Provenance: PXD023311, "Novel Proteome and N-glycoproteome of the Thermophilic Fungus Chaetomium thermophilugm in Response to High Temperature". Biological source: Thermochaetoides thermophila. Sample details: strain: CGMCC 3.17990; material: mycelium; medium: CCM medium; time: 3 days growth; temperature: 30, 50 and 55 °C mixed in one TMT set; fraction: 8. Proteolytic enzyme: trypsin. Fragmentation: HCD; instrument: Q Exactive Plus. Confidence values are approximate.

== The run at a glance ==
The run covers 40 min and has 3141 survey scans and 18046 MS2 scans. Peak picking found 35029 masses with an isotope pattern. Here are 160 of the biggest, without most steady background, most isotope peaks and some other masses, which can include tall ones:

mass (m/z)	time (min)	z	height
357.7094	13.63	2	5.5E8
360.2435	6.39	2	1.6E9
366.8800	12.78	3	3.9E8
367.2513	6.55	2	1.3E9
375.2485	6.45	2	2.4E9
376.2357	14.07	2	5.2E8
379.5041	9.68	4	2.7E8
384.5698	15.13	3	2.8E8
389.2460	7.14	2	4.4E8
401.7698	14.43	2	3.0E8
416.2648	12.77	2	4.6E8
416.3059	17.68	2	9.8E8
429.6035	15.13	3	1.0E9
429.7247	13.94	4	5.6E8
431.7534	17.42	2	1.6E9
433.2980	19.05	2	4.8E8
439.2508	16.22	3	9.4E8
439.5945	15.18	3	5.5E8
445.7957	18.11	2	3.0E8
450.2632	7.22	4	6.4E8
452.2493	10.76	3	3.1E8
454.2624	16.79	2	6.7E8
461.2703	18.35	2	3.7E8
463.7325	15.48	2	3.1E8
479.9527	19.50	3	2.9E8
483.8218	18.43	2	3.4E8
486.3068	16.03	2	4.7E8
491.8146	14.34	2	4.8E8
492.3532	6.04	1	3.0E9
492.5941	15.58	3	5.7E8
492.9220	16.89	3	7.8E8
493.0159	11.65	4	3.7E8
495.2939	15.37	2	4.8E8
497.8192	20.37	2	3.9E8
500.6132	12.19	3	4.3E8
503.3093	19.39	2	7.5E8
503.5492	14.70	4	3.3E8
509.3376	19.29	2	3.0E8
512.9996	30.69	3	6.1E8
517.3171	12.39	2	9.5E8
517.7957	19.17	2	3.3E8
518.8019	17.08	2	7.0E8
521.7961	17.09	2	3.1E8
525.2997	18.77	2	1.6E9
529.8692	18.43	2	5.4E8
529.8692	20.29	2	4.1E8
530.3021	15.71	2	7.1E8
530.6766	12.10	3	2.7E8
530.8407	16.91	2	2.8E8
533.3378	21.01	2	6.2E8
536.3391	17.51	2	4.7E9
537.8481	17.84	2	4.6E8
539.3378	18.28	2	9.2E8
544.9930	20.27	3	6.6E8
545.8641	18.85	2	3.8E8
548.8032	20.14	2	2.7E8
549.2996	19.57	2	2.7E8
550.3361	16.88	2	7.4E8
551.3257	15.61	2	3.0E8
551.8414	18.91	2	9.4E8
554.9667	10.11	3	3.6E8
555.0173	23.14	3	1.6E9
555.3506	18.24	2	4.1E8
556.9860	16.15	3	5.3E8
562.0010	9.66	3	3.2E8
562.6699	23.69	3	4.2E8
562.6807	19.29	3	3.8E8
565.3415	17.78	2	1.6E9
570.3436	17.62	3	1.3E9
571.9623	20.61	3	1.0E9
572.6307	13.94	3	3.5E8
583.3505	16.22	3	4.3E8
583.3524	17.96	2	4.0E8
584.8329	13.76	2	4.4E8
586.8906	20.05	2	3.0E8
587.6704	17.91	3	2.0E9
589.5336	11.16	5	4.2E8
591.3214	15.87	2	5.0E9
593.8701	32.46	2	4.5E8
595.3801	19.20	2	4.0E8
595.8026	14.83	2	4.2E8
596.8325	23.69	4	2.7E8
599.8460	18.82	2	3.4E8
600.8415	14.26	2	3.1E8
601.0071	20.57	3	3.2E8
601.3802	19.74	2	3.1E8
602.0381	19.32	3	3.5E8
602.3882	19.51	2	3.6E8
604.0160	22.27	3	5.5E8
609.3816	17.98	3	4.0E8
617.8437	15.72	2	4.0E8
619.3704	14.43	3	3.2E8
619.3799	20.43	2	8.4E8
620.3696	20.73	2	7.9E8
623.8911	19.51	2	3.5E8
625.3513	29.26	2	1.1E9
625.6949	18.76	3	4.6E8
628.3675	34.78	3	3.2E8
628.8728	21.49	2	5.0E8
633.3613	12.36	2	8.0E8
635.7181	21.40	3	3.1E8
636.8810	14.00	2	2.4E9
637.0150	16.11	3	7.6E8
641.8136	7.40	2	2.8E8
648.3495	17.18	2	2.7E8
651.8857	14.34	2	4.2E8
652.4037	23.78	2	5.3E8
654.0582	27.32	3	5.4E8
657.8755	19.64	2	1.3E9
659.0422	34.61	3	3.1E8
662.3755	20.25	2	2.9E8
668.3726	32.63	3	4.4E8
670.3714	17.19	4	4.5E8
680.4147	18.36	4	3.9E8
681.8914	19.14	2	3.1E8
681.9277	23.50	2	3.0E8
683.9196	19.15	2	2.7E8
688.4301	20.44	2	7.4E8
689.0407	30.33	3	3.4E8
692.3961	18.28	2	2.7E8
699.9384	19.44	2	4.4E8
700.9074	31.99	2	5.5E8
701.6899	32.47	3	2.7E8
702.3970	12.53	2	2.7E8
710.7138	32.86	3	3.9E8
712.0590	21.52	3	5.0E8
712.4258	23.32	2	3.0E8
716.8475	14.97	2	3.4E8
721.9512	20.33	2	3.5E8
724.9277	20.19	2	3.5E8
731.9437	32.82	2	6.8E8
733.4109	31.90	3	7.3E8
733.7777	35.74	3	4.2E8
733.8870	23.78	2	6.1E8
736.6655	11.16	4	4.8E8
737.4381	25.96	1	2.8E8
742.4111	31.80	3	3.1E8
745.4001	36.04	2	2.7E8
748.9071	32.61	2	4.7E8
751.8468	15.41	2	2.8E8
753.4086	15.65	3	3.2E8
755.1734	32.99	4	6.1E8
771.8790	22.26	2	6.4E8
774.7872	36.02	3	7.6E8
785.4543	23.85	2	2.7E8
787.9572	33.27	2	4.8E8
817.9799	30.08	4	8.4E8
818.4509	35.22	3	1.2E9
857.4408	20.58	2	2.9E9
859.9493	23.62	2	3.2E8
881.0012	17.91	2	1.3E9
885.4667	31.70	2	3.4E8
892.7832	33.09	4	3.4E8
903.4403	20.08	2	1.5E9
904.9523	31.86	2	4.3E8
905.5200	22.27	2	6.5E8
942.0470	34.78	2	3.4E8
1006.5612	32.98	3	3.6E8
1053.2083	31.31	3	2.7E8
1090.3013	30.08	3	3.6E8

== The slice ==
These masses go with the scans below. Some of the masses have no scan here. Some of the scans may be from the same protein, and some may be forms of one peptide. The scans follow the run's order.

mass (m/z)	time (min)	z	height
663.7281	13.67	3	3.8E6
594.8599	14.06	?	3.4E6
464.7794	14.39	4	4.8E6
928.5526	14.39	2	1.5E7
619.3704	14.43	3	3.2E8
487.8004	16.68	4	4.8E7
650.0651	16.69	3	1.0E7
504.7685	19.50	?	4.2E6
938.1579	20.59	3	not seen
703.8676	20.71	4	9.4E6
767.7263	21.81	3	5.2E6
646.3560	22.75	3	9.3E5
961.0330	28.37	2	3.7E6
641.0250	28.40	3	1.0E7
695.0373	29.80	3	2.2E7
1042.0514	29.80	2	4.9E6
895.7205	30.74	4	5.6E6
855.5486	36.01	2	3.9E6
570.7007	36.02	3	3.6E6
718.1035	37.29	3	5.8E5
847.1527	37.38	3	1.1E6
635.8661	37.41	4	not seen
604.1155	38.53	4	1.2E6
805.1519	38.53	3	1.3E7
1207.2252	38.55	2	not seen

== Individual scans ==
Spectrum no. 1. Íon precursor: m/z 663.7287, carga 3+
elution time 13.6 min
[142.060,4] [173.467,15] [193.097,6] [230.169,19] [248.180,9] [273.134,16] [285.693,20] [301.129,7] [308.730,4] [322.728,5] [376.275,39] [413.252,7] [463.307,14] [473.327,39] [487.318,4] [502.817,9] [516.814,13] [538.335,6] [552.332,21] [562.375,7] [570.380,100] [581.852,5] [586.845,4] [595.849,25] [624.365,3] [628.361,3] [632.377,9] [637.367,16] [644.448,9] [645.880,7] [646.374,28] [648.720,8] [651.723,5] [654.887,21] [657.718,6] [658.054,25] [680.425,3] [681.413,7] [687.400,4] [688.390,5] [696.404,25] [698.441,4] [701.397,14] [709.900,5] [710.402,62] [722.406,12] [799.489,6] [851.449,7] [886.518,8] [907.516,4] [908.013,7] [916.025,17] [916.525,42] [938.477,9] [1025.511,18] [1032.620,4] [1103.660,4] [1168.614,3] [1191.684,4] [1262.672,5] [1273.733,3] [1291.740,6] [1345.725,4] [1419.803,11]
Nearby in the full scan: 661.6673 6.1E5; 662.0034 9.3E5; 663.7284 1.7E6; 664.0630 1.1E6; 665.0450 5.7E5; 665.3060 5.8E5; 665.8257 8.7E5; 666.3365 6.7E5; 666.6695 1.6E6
First choice: [TMT6plex]-GK[TMT6plex]PGSFASTQPPK[TMT6plex]
How sure: high
Runners-up: none found
Protein: Aminopeptidase-like protein (CTHT_0065300, G0SG74, Chaetomium thermophilum)
Peak labels: 230.169 intact tag, 285.693 y3++, 322.728 b2++, 376.275 y1, 473.327 y2, 516.814 b6++, 552.332 b7++, 570.380 y3, 586.845 b8-H2O++, 595.849 b8++, 637.367 b9-H2O++, 644.448 b2, 646.374 b9++, 657.718 precursor-H2O+++, 658.054 precursor-NH3+++, 680.425 y4-H2O, 681.413 y4-NH3, 698.441 y4, 701.397 b10-H2O++, 710.402 b10++, 799.489 y5, 886.518 y6, 1032.620 b6, 1103.660 b7, 1273.733 b9-H2O, 1291.740 b9, 1345.725 y11, 1419.803 b10

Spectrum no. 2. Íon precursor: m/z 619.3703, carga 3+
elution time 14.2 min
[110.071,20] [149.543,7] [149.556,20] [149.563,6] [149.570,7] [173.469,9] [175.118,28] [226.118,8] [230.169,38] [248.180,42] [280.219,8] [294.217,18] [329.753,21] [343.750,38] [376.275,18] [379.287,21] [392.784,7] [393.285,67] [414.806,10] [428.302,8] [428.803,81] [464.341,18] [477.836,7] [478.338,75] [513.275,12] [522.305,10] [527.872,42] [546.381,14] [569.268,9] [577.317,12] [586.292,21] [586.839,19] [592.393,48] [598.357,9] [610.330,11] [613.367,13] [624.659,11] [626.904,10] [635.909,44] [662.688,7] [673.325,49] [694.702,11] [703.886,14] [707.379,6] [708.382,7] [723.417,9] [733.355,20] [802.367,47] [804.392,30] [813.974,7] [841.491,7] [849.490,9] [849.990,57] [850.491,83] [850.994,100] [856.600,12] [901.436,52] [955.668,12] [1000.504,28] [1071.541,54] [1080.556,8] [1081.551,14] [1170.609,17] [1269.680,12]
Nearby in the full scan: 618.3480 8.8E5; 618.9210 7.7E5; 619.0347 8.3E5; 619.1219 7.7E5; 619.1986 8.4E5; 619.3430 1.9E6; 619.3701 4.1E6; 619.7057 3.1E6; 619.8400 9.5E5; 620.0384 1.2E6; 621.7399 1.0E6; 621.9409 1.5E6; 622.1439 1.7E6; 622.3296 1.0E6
First choice: [TMT6plex]-K[TMT6plex]VVAVVESPQGER
How sure: high
Runners-up: none found
Protein: Plasma membrane ATPase (CTHT_0008510, G0S027, Chaetomium thermophilum)
Peak labels: 175.118 y1, 226.118 int. PQ, 230.169 intact tag, 294.217 b1++, 343.750 b2++, 393.285 b3++, 428.803 b4++, 478.338 b5++, 527.872 b6++, 569.268 y5-NH3, 586.292 y5, 592.393 b7++, 613.367 precursor-H2O+++, 626.904 b8-H2O++, 635.909 b8++, 673.325 y6, 802.367 y7, 841.491 b12++, 856.600 b4, 901.436 y8, 955.668 b5, 1000.504 y9, 1071.541 y10, 1170.609 y11, 1269.680 y12

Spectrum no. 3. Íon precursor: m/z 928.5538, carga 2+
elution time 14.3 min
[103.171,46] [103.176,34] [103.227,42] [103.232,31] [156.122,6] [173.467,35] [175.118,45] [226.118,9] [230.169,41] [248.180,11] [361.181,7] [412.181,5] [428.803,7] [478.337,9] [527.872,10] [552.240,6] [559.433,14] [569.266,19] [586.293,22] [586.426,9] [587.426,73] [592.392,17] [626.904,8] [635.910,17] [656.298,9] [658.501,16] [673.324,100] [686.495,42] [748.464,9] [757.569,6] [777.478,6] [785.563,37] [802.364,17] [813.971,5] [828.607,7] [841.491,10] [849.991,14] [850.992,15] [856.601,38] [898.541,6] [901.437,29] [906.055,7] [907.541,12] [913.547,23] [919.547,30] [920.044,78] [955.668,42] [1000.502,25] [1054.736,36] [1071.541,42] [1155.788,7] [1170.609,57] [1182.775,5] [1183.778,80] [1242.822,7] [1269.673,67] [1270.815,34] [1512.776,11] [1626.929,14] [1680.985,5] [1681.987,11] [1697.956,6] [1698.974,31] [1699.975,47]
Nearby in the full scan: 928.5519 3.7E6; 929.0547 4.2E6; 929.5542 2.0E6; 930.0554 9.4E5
The same neutral mass as scan 2, at another charge and at about the same time. Recurring here: that scan's y5, y6, y7, y8, y9, y10, y11 and y12.
First choice: [TMT6plex]-K[TMT6plex]VVAVVESPQGER
How sure: high
Runners-up: none found
Protein: Plasma membrane ATPase (CTHT_0008510, G0S027, Chaetomium thermophilum)
Peak labels: 175.118 y1, 226.118 int. PQ, 230.169 intact tag, 361.181 y3, 412.181 int. PQGE, 527.872 b6++, 559.433 a1, 569.266 y5-NH3, 586.293 y5, 587.426 b1, 592.392 b7++, 626.904 b8-H2O++, 635.910 b8++, 656.298 y6-NH3, 658.501 a2, 673.324 y6, 686.495 b2, 748.464 b10++, 757.569 a3, 785.563 b3, 802.364 y7, 828.607 a4, 841.491 b12++, 856.601 b4, 901.437 y8, 919.547 precursor-H2O++, 920.044 precursor-NH3++, 955.668 b5, 1000.502 y9, 1054.736 b6, 1071.541 y10, 1155.788 a7, 1170.609 y11, 1183.778 b7, 1242.822 a8, 1269.673 y12, 1270.815 b8, 1681.987 b12

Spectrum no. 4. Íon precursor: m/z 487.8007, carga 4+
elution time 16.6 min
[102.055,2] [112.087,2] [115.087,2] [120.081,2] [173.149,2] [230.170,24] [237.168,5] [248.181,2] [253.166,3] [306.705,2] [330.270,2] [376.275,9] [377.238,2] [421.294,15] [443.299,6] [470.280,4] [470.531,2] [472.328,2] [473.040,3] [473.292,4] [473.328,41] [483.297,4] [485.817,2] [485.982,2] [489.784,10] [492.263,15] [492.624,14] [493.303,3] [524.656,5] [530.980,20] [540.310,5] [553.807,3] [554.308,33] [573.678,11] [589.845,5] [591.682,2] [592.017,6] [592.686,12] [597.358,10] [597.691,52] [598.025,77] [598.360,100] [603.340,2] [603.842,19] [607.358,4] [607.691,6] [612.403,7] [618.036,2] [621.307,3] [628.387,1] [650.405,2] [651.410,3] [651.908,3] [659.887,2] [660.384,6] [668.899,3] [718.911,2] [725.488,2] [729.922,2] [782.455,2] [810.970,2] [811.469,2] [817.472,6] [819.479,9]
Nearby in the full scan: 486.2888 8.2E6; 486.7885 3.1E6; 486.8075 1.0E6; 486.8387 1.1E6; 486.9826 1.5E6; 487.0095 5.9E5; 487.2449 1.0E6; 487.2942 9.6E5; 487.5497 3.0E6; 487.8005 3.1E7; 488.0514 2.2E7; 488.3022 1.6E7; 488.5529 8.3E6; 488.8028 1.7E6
First choice: [TMT6plex]-FDEK[TMT6plex]EVIRPK[TMT6plex]
How sure: high
Runners-up: none found
Protein: Plasma membrane ATPase (CTHT_0008510, G0S027, Chaetomium thermophilum)
Peak labels: 102.055 Imm-E, 112.087 Imm-R-NH3, 120.081 Imm-F, 230.170 intact tag, 237.168 y2++, 306.705 y3-NH3++, 376.275 y1, 377.238 b1, 421.294 y5++, 443.299 y7+++, 473.328 y2, 483.297 precursor-H2O++++, 485.817 y6++, 489.784 b4++, 492.263 b2, 492.624 b8+++, 524.656 y9+++, 554.308 b5++, 603.842 b6++, 612.403 y3-NH3, 621.307 b3, 660.384 b7++, 725.488 y4-NH3, 729.922 b8-NH3++

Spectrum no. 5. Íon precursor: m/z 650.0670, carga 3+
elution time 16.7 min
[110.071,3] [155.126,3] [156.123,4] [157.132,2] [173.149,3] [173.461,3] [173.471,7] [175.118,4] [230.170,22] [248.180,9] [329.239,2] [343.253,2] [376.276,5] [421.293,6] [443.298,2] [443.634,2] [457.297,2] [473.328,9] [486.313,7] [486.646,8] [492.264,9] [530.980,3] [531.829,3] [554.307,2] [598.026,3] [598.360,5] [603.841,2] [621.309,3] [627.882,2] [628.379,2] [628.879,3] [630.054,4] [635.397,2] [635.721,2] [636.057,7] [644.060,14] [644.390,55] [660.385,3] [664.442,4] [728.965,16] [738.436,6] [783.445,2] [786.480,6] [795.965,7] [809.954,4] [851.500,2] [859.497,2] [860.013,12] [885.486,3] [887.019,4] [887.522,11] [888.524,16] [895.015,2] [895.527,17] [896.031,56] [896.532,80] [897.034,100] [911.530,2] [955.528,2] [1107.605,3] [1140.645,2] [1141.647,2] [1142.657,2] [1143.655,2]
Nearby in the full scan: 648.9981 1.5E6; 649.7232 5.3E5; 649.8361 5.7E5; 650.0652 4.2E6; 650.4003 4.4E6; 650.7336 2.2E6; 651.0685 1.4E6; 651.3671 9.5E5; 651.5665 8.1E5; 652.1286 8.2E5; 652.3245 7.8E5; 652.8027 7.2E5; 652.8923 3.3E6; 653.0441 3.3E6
Same neutral mass as scan 4, at another charge and at about the same time. The peaks in common include that scan's b3, b5++, b6++, b7++, y1, y2, y5++ and y7+++.
First choice: [TMT6plex]-FDEK[TMT6plex]EVIRPK[TMT6plex]
How sure: high
Runners-up: none found
Protein: Plasma membrane ATPase (CTHT_0008510, G0S027, Chaetomium thermophilum)
Peak labels: 230.170 intact tag, 376.276 y1, 421.293 y5++, 443.298 y7+++, 443.634 y7+++ iso1, 473.328 y2, 486.313 y8+++, 486.646 y8+++ iso1, 492.264 b2, 554.307 b5++, 603.841 b6++, 621.309 b3, 644.060 precursor-H2O+++, 644.390 precursor-NH3+++, 660.385 b7++, 664.442 y7++, 728.965 y8++, 738.436 b8++, 786.480 y9++, 1107.605 b5

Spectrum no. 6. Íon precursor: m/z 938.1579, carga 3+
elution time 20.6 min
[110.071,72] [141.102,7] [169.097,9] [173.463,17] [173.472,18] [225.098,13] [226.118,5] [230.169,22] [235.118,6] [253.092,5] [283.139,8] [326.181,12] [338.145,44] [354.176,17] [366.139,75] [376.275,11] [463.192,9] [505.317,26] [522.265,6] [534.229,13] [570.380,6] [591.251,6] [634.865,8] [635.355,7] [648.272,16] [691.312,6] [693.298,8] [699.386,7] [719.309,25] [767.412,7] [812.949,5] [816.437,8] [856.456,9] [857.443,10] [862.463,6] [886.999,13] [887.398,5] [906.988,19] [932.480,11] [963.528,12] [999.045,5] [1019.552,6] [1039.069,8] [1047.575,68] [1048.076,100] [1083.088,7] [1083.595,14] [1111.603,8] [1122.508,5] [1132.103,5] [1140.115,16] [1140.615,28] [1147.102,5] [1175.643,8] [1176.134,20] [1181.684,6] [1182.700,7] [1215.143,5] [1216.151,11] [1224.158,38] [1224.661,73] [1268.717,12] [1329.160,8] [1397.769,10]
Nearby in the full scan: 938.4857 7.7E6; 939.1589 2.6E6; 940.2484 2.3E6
First choice: [Acetyl]-ADHPAGGAPALSTNIESGK[TMT6plex]FDEK[TMT6plex]
How sure: high
Runners-up: none found
Protein: Plasma membrane ATPase (CTHT_0008510, G0S027, Chaetomium thermophilum)
Peak labels: 110.071 Imm-H, 141.102 int. PA-CO, 169.097 int. PA, 225.098 int. DH-CO, 226.118 int. PAG, 230.169 intact tag, 235.118 int. HP, 253.092 int. DH, 283.139 int. PAGG, 338.145 a3, 354.176 int. PAGGA, 366.139 b3, 376.275 y1, 463.192 b4, 505.317 y2, 534.229 b5, 591.251 b6, 634.865 y7++, 648.272 b7, 691.312 a8, 699.386 y8++, 719.309 b8, 767.412 y4, 812.949 y10++, 816.437 y20+++, 887.398 b10, 906.988 y12++, 932.480 precursor-NH3+++, 963.528 y13++, 999.045 y14++, 1039.069 y15-NH3++, 1047.575 y15++, 1048.076 y15++ iso1, 1083.088 y16++, 1083.595 y16++ iso1, 1111.603 y17++, 1140.115 y18++, 1140.615 y18++ iso1, 1175.643 y19++, 1181.684 y6, 1215.143 y20-H2O++, 1224.158 y20++, 1224.661 y20++ iso1, 1268.717 y7, 1397.769 y8

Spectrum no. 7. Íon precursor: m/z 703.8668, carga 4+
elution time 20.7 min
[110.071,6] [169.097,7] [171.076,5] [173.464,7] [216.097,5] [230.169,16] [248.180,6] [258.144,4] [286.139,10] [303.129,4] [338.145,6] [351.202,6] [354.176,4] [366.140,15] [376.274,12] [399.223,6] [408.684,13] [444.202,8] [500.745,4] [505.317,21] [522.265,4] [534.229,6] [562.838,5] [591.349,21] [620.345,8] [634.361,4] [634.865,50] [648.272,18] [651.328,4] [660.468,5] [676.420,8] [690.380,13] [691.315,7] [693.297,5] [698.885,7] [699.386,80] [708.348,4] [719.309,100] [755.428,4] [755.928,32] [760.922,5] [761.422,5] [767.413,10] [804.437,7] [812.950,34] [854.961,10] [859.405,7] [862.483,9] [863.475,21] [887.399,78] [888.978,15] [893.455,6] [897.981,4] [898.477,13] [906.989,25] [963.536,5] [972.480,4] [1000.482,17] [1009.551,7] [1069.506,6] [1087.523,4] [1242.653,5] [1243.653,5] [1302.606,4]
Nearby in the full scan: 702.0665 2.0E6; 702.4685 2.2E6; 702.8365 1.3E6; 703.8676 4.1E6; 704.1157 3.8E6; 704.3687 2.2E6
The same neutral mass as scan 6, at another charge and at about the same time. Recurring here: that scan's y1, y2, y4, y7++, y8++, y10++, y12++ and y13++.
First choice: [Acetyl]-ADHPAGGAPALSTNIESGK[TMT6plex]FDEK[TMT6plex]
How sure: high
Runners-up: none found
Protein: Plasma membrane ATPase (CTHT_0008510, G0S027, Chaetomium thermophilum)
Peak labels: 110.071 Imm-H, 169.097 int. PA, 216.097 int. TN, 230.169 intact tag, 303.129 int. STN, 338.145 a3, 354.176 int. PAGGA, 366.140 b3, 376.274 y1, 408.684 b9++, 444.202 b10++, 500.745 b11++, 505.317 y2, 534.229 b5, 562.838 y5++, 591.349 y6++, 620.345 y3, 634.865 y7++, 648.272 b7, 690.380 y8-H2O++, 691.315 a8, 699.386 y8++, 708.348 b15++, 719.309 b8, 755.928 y9++, 767.413 y4, 804.437 y10-NH3++, 812.950 y10++, 854.961 y11-NH3++, 859.405 a10, 863.475 y11++, 887.399 b10, 897.981 y12-H2O++, 898.477 y12-NH3++, 906.989 y12++, 963.536 y13++, 1000.482 b11, 1069.506 b12-H2O, 1087.523 b12, 1302.606 b14

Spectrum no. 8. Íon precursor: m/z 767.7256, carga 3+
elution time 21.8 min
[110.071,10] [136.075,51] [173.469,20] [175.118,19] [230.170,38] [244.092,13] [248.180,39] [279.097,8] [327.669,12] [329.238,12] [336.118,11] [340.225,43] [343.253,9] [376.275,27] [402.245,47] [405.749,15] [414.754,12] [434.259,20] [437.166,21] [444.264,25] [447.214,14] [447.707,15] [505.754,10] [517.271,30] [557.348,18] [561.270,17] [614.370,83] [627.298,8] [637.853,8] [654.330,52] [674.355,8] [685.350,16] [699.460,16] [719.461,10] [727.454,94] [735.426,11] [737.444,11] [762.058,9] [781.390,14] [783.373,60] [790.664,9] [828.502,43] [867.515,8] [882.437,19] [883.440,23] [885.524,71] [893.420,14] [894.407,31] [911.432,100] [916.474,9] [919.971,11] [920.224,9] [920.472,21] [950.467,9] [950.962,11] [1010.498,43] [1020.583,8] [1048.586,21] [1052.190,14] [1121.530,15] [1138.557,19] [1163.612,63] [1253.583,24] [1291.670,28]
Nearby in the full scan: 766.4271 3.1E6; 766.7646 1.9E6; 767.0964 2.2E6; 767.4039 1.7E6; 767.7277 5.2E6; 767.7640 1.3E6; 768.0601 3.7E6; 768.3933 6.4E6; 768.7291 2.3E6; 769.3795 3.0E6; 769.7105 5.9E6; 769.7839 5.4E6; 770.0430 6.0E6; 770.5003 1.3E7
First choice: [TMT6plex]-VDLGITGYDQVQEHDAGVR
How sure: high
Runners-up: none found
Protein: ATP phosphoribosyltransferase (CTHT_0059680, G0SET9, Chaetomium thermophilum)
Peak labels: 110.071 Imm-H, 136.075 Imm-Y, 175.118 y1, 230.170 intact tag, 244.092 int. DQ, 279.097 int. YD, 327.669 y6++, 329.238 b1, 336.118 int. GYD, 402.245 y4, 437.166 int. TGYD, 444.264 b2, 447.214 y8-H2O++, 447.707 y8-NH3++, 505.754 y9++, 517.271 y5, 557.348 b3, 561.270 y10-NH3++, 614.370 b4, 627.298 y11++, 654.330 y6, 699.460 a5, 727.454 b5, 762.058 precursor-NH3+++, 783.373 y7, 828.502 b6, 867.515 b7-H2O, 885.524 b7, 893.420 y8-H2O, 894.407 y8-NH3, 911.432 y8, 950.467 b15++, 950.962 b15++ iso1, 1010.498 y9, 1020.583 a8, 1048.586 b8, 1121.530 y10-NH3, 1138.557 y10, 1163.612 b9, 1253.583 y11, 1291.670 b10

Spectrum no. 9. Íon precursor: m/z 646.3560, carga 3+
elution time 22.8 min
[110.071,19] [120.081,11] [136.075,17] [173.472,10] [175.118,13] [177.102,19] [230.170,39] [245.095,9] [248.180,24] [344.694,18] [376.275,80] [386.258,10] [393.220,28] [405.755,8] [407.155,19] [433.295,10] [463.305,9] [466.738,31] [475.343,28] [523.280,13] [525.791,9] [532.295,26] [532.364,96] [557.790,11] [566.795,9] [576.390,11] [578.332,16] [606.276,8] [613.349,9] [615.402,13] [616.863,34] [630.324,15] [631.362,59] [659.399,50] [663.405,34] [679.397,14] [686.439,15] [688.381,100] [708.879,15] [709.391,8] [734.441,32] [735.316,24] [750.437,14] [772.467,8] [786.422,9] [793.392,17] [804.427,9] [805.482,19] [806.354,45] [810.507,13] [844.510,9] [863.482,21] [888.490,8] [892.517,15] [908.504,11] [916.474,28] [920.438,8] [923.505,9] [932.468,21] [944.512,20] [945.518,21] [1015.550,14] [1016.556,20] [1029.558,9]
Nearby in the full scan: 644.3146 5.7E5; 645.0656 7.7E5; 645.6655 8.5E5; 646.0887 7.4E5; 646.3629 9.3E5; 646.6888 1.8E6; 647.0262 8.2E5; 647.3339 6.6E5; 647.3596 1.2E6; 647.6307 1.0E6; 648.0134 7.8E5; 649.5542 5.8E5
First choice: [TMT6plex]-SGGTVGPM[Oxidation]LSAAMGVK[TMT6plex]
How sure: high
Runners-up: none found
Protein: Aminopeptidase-like protein (CTHT_0065300, G0SG74, Chaetomium thermophilum)
Peak labels: 230.170 intact tag, 376.275 y1, 475.343 y2, 532.295 b4, 532.364 y3, 613.349 b5-H2O, 631.362 b5, 663.405 y4, 688.381 b6, 734.441 y5, 805.482 y6, 892.517 y7, 932.468 b8
Looks chimeric with: [TMT6plex]-SC[Carbamidomethyl]EEAIAGDNSGLLLR (3+, m/z 645.33): 175.118 y1, 606.276 b3, 735.316 b4, 772.467 y7, 806.354 b5, 944.512 y9, 1015.550 y10

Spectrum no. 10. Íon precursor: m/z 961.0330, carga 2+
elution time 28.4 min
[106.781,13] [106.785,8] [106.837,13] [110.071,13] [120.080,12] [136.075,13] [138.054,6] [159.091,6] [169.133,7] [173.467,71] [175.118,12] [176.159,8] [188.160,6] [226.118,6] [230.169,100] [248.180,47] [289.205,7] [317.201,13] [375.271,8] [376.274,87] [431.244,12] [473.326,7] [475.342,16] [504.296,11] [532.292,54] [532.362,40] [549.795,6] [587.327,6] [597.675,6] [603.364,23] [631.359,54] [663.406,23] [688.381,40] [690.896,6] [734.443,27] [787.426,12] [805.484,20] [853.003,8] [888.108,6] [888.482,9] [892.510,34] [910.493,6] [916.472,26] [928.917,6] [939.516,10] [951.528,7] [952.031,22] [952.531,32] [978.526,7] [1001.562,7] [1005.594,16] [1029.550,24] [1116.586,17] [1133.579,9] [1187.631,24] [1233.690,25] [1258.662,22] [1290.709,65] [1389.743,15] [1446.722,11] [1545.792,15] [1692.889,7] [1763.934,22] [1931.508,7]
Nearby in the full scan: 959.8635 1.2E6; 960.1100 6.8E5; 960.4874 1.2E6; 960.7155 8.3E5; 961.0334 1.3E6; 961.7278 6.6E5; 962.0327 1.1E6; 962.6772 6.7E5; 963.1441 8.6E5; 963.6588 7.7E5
Compared with scan 9, the neutral mass is about 15.99 Da lighter. Recurring here: that scan's b6, y1, y2, y3, y4, y5, y6 and y7. Shifted by that mass: that scan's b8 to 916.472.
First choice: [TMT6plex]-SGGTVGPMLSAAMGVK[TMT6plex]
How sure: high
Runners-up: none found
Protein: Aminopeptidase-like protein (CTHT_0065300, G0SG74, Chaetomium thermophilum)
Peak labels: 230.169 intact tag, 289.205 a1, 317.201 b1, 376.274 y1, 431.244 b3, 475.342 y2, 504.296 a4, 532.292 b4, 532.362 y3, 603.364 a5, 631.359 b5, 663.406 y4, 688.381 b6, 734.443 y5, 805.484 y6, 888.482 a8, 892.510 y7, 916.472 b8, 952.031 precursor-H2O++, 952.531 precursor-H2O++ iso1, 1001.562 a9, 1005.594 y8, 1029.550 b9, 1116.586 b10, 1187.631 b11, 1233.690 y10, 1258.662 b12, 1290.709 y11, 1446.722 b14, 1545.792 b15

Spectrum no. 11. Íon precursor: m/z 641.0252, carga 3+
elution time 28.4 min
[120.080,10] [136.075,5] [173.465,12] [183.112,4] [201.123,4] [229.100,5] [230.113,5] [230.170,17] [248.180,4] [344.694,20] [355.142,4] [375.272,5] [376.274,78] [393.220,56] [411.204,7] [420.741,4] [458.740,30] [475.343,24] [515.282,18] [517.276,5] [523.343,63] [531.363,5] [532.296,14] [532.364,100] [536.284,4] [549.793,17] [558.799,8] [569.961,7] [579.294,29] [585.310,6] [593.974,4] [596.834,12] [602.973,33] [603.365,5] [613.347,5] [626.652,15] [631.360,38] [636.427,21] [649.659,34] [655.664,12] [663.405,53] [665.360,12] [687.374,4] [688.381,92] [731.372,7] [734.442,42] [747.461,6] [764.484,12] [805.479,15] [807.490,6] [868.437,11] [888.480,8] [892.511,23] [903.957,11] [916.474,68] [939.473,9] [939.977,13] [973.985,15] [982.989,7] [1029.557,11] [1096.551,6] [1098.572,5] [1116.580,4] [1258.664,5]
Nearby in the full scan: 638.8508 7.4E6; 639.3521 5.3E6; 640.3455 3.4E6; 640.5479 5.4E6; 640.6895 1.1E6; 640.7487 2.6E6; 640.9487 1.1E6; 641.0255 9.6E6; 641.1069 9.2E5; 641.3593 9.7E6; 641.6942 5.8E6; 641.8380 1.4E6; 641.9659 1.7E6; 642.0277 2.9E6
Same neutral mass as scan 10, at another charge and at about the same time. Shared peaks include that scan's b12, y1, y2, y3, y4, y5, y6 and y7.
First choice: [TMT6plex]-SGGTVGPMLSAAMGVK[TMT6plex]
How sure: high
Runners-up: none found
Protein: Aminopeptidase-like protein (CTHT_0065300, G0SG74, Chaetomium thermophilum)
Peak labels: 183.112 int. TV-H2O, 201.123 int. TV, 229.100 int. PM, 230.113 int. SAA, 230.170 intact tag, 376.274 y1, 475.343 y2, 532.296 b4, 532.364 y3, 603.365 a5, 613.347 b5-H2O, 631.360 b5, 663.405 y4, 688.381 b6, 734.442 y5, 805.479 y6, 888.480 a8, 892.511 y7, 916.474 b8, 1029.557 b9, 1098.572 b10-H2O, 1116.580 b10, 1258.664 b12

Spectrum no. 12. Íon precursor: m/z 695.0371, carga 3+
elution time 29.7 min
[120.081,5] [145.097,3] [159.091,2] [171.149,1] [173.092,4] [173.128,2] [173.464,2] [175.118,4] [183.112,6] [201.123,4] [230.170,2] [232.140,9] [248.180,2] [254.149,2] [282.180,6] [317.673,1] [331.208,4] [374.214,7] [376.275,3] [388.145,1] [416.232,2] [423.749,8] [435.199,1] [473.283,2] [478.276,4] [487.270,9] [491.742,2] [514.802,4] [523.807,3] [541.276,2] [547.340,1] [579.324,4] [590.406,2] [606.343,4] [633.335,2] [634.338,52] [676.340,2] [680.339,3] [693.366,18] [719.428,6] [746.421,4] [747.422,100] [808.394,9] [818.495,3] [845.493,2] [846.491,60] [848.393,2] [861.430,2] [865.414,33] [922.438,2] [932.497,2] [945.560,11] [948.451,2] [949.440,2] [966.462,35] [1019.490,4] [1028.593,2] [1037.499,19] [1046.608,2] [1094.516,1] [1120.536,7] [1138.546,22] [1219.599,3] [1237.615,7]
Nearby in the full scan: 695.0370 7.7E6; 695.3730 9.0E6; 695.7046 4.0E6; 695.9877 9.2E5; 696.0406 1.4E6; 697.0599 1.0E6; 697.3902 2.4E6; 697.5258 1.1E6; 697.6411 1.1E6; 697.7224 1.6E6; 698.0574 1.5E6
First choice: [TMT6plex]-GEAFLVVTATGDNTFVGR
How sure: high
Runners-up: none found
Protein: Plasma membrane ATPase (CTHT_0008510, G0S027, Chaetomium thermophilum)
Peak labels: 120.081 Imm-F, 145.097 int. TA-CO, 173.092 int. TA, 173.128 int. VT-CO, 175.118 y1, 183.112 int. VT-H2O, 201.123 int. VT, 230.170 intact tag, 232.140 y2, 331.208 y3, 388.145 int. TGDN, 416.232 b2, 478.276 y4, 487.270 b3, 579.324 y5, 606.343 a4, 634.338 b4, 676.340 y6-NH3, 693.366 y6, 719.428 a5, 747.422 b5, 808.394 y7, 818.495 a6, 846.491 b6, 848.393 y8-NH3, 865.414 y8, 945.560 b7, 948.451 y9-H2O, 949.440 y9-NH3, 966.462 y9, 1019.490 y10-H2O, 1028.593 b8-H2O, 1037.499 y10, 1046.608 b8, 1120.536 y11-H2O, 1138.546 y11, 1219.599 y12-H2O, 1237.615 y12

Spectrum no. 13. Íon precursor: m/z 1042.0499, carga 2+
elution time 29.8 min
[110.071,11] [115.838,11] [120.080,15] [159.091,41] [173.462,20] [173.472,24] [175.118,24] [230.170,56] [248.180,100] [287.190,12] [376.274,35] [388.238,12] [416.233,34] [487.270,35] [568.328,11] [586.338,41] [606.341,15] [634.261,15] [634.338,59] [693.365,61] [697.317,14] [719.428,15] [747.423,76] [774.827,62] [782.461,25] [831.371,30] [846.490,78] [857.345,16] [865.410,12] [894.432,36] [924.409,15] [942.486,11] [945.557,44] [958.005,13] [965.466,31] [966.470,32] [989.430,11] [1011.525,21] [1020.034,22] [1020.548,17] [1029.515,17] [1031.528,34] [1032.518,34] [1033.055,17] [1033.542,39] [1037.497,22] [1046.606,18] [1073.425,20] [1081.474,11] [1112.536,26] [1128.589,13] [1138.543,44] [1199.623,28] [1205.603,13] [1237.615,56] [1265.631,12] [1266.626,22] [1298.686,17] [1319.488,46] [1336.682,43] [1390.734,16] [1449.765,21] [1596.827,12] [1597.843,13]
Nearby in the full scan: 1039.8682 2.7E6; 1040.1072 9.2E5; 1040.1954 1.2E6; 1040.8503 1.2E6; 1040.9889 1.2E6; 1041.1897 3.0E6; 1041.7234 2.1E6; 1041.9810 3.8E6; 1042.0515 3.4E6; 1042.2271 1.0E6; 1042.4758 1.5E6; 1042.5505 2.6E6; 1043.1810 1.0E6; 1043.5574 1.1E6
The same neutral mass as scan 12, at another charge and at about the same time. Recurring here: scan 12's b8, y1, y6, y8, y9, y10, y11 and y12.
First choice: [TMT6plex]-GEAFLVVTATGDNTFVGR
How sure: high
Runners-up: none found
Protein: Plasma membrane ATPase (CTHT_0008510, G0S027, Chaetomium thermophilum)
Peak labels: 120.080 Imm-F, 175.118 y1, 230.170 intact tag, 287.190 b1, 388.238 a2, 416.233 b2, 487.270 b3, 606.341 a4, 634.338 b4, 693.365 y6, 719.428 a5, 747.423 b5, 846.490 b6, 865.410 y8, 945.557 b7, 966.470 y9, 1033.055 precursor-H2O++, 1033.542 precursor-NH3++, 1037.497 y10, 1046.606 b8, 1138.543 y11, 1237.615 y12, 1336.682 y13, 1390.734 b12, 1449.765 y14, 1596.827 y15, 1597.843 y15 iso1

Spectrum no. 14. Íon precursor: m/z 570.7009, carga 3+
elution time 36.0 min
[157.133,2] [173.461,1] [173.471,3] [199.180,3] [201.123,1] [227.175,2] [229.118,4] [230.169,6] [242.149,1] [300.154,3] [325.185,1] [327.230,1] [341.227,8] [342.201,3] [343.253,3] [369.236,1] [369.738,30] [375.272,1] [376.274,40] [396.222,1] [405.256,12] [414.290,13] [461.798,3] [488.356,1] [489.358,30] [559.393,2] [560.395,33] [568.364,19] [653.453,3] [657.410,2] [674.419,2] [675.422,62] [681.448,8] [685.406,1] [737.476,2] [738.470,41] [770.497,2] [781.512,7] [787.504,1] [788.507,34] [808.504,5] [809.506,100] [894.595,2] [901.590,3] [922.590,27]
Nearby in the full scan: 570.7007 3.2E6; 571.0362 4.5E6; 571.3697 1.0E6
First choice: [TMT6plex]-LAPGLGAIIDALK[TMT6plex]
How sure: high
Runners-up: none found
Protein: Plasma membrane ATPase (CTHT_0008510, G0S027, Chaetomium thermophilum)
Peak labels: 199.180 int. II-CO, 201.123 int. ID-CO, 227.175 int. II, 229.118 int. ID, 230.169 intact tag, 242.149 int. LGA, 300.154 int. IDA, 325.185 int. PGLG, 342.201 int. IID, 343.253 b1, 376.274 y1, 396.222 int. PGLGA, 414.290 b2, 489.358 y2, 560.395 y3, 568.364 b4, 653.453 a5, 657.410 y4-H2O, 675.422 y4, 681.448 b5, 738.470 b6, 770.497 y5-H2O, 781.512 a7, 788.507 y5, 809.506 b7, 894.595 a8, 901.590 y6, 922.590 b8

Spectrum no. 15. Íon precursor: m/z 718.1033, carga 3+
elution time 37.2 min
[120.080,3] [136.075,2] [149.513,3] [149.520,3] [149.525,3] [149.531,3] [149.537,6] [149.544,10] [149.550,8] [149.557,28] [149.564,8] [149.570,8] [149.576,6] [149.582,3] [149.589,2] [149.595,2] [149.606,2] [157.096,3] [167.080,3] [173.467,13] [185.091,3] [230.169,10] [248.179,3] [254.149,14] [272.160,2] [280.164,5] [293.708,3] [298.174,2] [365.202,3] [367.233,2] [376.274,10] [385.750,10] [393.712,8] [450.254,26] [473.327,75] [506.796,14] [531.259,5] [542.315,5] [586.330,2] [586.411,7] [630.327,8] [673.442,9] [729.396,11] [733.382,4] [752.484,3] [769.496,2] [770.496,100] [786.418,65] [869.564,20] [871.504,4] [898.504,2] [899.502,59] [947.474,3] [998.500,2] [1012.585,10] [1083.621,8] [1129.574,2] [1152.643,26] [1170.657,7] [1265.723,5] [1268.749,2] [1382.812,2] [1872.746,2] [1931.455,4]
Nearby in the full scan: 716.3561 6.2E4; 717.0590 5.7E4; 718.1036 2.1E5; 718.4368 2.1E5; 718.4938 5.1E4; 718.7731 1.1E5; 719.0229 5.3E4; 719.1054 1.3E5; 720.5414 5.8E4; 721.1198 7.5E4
First choice: [TMT6plex]-ADDVVGILASIVPSLPK[TMT6plex]
How sure: high
Runners-up: none found
Protein: Uncharacterized protein (CTHT_0067380, G0SGS4, Chaetomium thermophilum)
Peak labels: 157.096 int. VG, 167.080 int. PS-H2O, 185.091 int. PS, 230.169 intact tag, 254.149 int. LAS-H2O, 272.160 int. LAS, 280.164 int. PSL-H2O, 293.708 y3++, 298.174 int. PSL, 376.274 y1, 385.750 y5++, 473.327 y2, 531.259 b3, 586.411 y3, 630.327 b4, 673.442 y4, 729.396 b5, 752.484 y5-H2O, 770.496 y5, 786.418 b6, 869.564 y6, 871.504 a7, 899.502 b7, 1012.585 b8, 1083.621 b9, 1152.643 b10-H2O, 1170.657 b10, 1265.723 b11-H2O, 1382.812 b12

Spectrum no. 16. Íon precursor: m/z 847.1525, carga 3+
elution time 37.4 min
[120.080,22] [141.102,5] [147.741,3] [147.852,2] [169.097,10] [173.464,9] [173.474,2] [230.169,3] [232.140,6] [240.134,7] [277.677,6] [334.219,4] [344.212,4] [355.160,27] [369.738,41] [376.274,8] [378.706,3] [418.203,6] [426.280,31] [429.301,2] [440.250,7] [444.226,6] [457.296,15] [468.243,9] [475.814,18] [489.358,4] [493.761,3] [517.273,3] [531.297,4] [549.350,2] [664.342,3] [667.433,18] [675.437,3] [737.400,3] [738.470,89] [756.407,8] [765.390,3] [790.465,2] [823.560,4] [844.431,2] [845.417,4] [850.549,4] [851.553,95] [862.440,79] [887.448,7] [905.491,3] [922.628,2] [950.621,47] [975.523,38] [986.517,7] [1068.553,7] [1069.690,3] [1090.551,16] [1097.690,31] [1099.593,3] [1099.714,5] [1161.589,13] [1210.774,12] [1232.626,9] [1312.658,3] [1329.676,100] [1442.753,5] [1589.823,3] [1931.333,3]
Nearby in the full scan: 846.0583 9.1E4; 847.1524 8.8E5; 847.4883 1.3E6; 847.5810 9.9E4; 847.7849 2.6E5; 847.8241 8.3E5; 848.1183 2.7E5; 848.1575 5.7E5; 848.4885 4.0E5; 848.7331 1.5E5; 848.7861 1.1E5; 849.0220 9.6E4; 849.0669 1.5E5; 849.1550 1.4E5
First choice: [TMT6plex]-NLPIALVFLPAADIPTFVGEGR
How sure: high
Runners-up: none found
Protein: ATP phosphoribosyltransferase (CTHT_0059680, G0SET9, Chaetomium thermophilum)
Peak labels: 120.080 Imm-F, 141.102 int. PA-CO, 169.097 int. PA, 230.169 intact tag, 232.140 y2, 240.134 int. PAA, 344.212 b1, 355.160 int. PAAD, 418.203 y4, 429.301 a2, 457.296 b2, 468.243 int. PAADI, 517.273 y5, 664.342 y6, 667.433 b4, 738.470 b5, 765.390 y7, 823.560 a6, 844.431 y8-H2O, 845.417 y8-NH3, 851.553 b6, 862.440 y8, 922.628 a7, 950.621 b7, 975.523 y9, 1069.690 a8, 1090.551 y10, 1097.690 b8, 1161.589 y11, 1210.774 b9, 1232.626 y12, 1312.658 y13-NH3, 1329.676 y13, 1442.753 y14, 1589.823 y15

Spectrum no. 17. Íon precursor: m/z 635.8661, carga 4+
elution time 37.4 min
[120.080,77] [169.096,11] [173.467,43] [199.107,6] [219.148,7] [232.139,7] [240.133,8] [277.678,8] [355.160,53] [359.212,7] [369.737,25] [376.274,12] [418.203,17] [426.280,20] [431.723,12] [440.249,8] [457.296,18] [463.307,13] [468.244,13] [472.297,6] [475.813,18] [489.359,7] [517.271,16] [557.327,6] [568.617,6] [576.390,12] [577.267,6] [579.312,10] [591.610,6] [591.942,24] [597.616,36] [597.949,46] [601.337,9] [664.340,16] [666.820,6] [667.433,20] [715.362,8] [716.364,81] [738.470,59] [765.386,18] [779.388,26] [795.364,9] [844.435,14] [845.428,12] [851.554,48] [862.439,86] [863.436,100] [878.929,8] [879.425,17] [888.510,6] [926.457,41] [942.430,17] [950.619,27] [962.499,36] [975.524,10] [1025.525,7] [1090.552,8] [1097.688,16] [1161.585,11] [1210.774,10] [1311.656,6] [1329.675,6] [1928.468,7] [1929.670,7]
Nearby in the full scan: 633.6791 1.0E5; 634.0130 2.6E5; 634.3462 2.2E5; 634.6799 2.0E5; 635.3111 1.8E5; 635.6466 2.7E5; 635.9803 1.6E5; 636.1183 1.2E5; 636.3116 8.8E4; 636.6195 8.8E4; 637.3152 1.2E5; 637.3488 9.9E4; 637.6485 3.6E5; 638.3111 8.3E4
First choice: [TMT6plex]-NLPIALVFLPAADIPTFVGEGR picked at isotope +1
How sure: high
Runners-up: none found
Protein: ATP phosphoribosyltransferase (CTHT_0059680, G0SET9, Chaetomium thermophilum)
Peak labels: 120.080 Imm-F, 232.139 y2, 240.133 int. PAA, 355.160 int. PAAD, 418.203 y4, 431.723 y8++, 457.296 b2, 468.244 int. PAADI, 517.271 y5, 664.340 y6, 667.433 b4, 738.470 b5, 765.386 y7, 844.435 y8-H2O, 851.554 b6, 862.439 y8, 863.436 y8 iso1, 950.619 b7, 975.524 y9, 1090.552 y10, 1097.688 b8, 1161.585 y11, 1210.774 b9, 1311.656 y13-H2O, 1329.675 y13

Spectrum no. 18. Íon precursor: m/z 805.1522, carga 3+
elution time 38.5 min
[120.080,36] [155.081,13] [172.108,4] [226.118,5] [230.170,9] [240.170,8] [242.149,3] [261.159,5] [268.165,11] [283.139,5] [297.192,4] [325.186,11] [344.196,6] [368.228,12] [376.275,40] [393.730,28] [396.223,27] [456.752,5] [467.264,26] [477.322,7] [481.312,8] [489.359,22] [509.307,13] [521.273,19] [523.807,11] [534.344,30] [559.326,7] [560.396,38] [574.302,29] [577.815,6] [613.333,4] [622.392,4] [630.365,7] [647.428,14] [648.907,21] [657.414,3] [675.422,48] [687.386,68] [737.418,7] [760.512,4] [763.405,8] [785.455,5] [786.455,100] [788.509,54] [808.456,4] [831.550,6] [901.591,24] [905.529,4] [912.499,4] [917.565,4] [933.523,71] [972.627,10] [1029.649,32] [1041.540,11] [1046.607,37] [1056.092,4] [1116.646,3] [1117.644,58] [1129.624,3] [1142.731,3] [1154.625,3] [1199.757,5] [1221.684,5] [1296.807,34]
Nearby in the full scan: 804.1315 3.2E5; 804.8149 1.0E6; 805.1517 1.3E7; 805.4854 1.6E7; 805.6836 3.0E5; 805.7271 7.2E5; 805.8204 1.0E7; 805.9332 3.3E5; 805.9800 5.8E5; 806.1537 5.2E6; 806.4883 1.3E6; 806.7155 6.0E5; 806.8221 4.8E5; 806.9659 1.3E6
Relative to scan 14, the neutral mass is about 703.35 Da heavier. Recurring here: scan 14's y1, y2, y3, y4, y5 and y6. Moved by the same mass: that scan's b1 to 1046.607 (b8 here), b2 to 1117.644 (b9 here).
First choice: [TMT6plex]-SAADIVFLAPGLGAIIDALK[TMT6plex]
How sure: high
Runners-up: none found
Protein: Plasma membrane ATPase (CTHT_0008510, G0S027, Chaetomium thermophilum)
Peak labels: 120.080 Imm-F, 155.081 int. PG, 226.118 int. APG, 230.170 intact tag, 242.149 int. LGA, 261.159 int. FL, 268.165 int. PGL, 325.186 int. PGLG, 376.275 y1, 396.223 int. PGLGA, 489.359 y2, 509.307 int. PGLGAI, 560.396 y3, 574.302 b4, 648.907 y11++, 657.414 y4-H2O, 675.422 y4, 687.386 b5, 786.455 b6, 788.509 y5, 901.591 y6, 905.529 a7, 933.523 b7, 972.627 y7, 1029.649 y8, 1046.607 b8, 1117.644 b9, 1142.731 y9, 1199.757 y10, 1296.807 y11

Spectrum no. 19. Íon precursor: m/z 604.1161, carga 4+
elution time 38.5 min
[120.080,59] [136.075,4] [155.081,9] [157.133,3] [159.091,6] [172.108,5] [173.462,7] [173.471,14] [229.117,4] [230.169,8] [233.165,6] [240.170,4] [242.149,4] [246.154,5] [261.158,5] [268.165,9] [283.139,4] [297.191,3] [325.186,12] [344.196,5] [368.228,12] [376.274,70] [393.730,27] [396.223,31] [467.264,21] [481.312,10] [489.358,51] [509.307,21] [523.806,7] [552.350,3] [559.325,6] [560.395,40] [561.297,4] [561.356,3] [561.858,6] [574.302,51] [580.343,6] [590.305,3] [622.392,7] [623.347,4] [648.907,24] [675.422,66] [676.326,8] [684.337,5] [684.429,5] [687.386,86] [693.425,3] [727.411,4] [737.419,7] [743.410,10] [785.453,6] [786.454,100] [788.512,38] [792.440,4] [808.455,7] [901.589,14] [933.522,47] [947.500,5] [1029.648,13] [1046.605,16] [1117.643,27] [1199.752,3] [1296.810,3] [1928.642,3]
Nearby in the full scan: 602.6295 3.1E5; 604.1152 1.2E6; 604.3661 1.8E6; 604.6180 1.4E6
Same neutral mass as scan 18, at another charge and at about the same time. Recurring here: scan 18's y3, y4, y5, y6, y8, y10, y11 and y11++.
First choice: [TMT6plex]-SAADIVFLAPGLGAIIDALK[TMT6plex]
How sure: high
Runners-up: none found
Protein: Plasma membrane ATPase (CTHT_0008510, G0S027, Chaetomium thermophilum)
Peak labels: 120.080 Imm-F, 155.081 int. PG, 229.117 int. DI, 230.169 intact tag, 233.165 int. FL-CO, 242.149 int. LGA, 261.158 int. FL, 268.165 int. PGL, 325.186 int. PGLG, 376.274 y1, 396.223 int. PGLGA, 489.358 y2, 509.307 int. PGLGAI, 560.395 y3, 574.302 b4, 648.907 y11++, 675.422 y4, 684.429 y12++, 687.386 b5, 786.454 b6, 788.512 y5, 901.589 y6, 933.522 b7, 1029.648 y8, 1046.605 b8, 1117.643 b9, 1199.752 y10, 1296.810 y11

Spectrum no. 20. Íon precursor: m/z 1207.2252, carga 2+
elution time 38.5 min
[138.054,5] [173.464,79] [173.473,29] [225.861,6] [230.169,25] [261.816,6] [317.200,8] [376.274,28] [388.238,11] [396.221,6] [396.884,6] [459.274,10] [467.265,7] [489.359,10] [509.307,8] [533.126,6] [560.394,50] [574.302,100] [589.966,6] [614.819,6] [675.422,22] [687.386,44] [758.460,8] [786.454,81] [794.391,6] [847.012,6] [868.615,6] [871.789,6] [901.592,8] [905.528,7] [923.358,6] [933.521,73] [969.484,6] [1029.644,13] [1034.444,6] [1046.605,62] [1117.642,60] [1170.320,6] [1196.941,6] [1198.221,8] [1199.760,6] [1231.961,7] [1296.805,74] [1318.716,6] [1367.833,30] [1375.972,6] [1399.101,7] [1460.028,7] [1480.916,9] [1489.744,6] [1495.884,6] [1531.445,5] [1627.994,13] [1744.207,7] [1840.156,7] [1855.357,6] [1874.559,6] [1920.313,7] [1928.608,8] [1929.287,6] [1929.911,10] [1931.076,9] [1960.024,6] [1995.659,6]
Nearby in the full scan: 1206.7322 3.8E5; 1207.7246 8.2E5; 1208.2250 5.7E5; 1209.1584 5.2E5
Same neutral mass as scan 19, in a different charge state and at about the same time. The peaks in common include scan 19's y1, y2, y3, y4, y6, y8, y10 and y11.
First choice: [TMT6plex]-SAADIVFLAPGLGAIIDALK[TMT6plex]
How sure: high
Runners-up: none found
Protein: Plasma membrane ATPase (CTHT_0008510, G0S027, Chaetomium thermophilum)
Peak labels: 230.169 intact tag, 317.200 b1, 376.274 y1, 388.238 b2, 396.221 int. PGLGA, 459.274 b3, 489.359 y2, 509.307 int. PGLGAI, 560.394 y3, 574.302 b4, 675.422 y4, 687.386 b5, 758.460 a6, 786.454 b6, 901.592 y6, 905.528 a7, 933.521 b7, 1029.644 y8, 1046.605 b8, 1117.642 b9, 1198.221 precursor-H2O++, 1199.760 y10, 1296.805 y11, 1367.833 y12, 1480.916 y13, 1627.994 y14, 1840.156 y16

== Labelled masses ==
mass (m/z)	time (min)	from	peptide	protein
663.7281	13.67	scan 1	[TMT6plex]-GK[TMT6plex]PGSFASTQPPK[TMT6plex]	Aminopeptidase-like protein (G0SG74)
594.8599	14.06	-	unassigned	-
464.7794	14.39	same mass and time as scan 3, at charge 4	[TMT6plex]-K[TMT6plex]VVAVVESPQGER	Plasma membrane ATPase (G0S027)
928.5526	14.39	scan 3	[TMT6plex]-K[TMT6plex]VVAVVESPQGER	Plasma membrane ATPase (G0S027)
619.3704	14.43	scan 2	[TMT6plex]-K[TMT6plex]VVAVVESPQGER	Plasma membrane ATPase (G0S027)
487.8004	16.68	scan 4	[TMT6plex]-FDEK[TMT6plex]EVIRPK[TMT6plex]	Plasma membrane ATPase (G0S027)
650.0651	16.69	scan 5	[TMT6plex]-FDEK[TMT6plex]EVIRPK[TMT6plex]	Plasma membrane ATPase (G0S027)
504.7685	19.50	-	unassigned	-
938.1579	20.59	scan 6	[Acetyl]-ADHPAGGAPALSTNIESGK[TMT6plex]FDEK[TMT6plex]	Plasma membrane ATPase (G0S027)
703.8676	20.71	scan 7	[Acetyl]-ADHPAGGAPALSTNIESGK[TMT6plex]FDEK[TMT6plex]	Plasma membrane ATPase (G0S027)
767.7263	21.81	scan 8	[TMT6plex]-VDLGITGYDQVQEHDAGVR	ATP phosphoribosyltransferase (G0SET9)
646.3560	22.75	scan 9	[TMT6plex]-SGGTVGPM[Oxidation]LSAAMGVK[TMT6plex]	Aminopeptidase-like protein (G0SG74)
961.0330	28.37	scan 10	[TMT6plex]-SGGTVGPMLSAAMGVK[TMT6plex]	Aminopeptidase-like protein (G0SG74)
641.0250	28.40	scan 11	[TMT6plex]-SGGTVGPMLSAAMGVK[TMT6plex]	Aminopeptidase-like protein (G0SG74)
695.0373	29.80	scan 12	[TMT6plex]-GEAFLVVTATGDNTFVGR	Plasma membrane ATPase (G0S027)
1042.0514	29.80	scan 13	[TMT6plex]-GEAFLVVTATGDNTFVGR	Plasma membrane ATPase (G0S027)
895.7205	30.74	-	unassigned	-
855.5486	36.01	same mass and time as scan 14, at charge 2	[TMT6plex]-LAPGLGAIIDALK[TMT6plex]	Plasma membrane ATPase (G0S027)
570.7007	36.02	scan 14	[TMT6plex]-LAPGLGAIIDALK[TMT6plex]	Plasma membrane ATPase (G0S027)
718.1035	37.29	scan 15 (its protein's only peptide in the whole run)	[TMT6plex]-ADDVVGILASIVPSLPK[TMT6plex]	Uncharacterized protein (G0SGS4) (rests on one peptide)
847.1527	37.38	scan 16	[TMT6plex]-NLPIALVFLPAADIPTFVGEGR	ATP phosphoribosyltransferase (G0SET9)
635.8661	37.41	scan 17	[TMT6plex]-NLPIALVFLPAADIPTFVGEGR picked at isotope +1	ATP phosphoribosyltransferase (G0SET9)
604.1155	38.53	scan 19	[TMT6plex]-SAADIVFLAPGLGAIIDALK[TMT6plex]	Plasma membrane ATPase (G0S027)
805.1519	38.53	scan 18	[TMT6plex]-SAADIVFLAPGLGAIIDALK[TMT6plex]	Plasma membrane ATPase (G0S027)
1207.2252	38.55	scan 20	[TMT6plex]-SAADIVFLAPGLGAIIDALK[TMT6plex]	Plasma membrane ATPase (G0S027)

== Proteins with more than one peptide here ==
- Scans 1, 9, 10 and 11: 2 peptides of Aminopeptidase-like protein (CTHT_0065300, G0SG74, Chaetomium thermophilum). These scans cover residues 248-260 and 458-473 of its 519 residues.
- Scans 2, 3, 4, 5, 6, 7, 12, 13, 14, 18, 19 and 20: 6 peptides of Plasma membrane ATPase (CTHT_0008510, G0S027, Chaetomium thermophilum). These scans cover residues 2-30, 251-268, 454-466 and 657-676 of its 917 residues.
- Scans 8, 16 and 17: 2 peptides of ATP phosphoribosyltransferase (CTHT_0059680, G0SET9, Chaetomium thermophilum). These scans cover residues 53-93 of its 336 residues.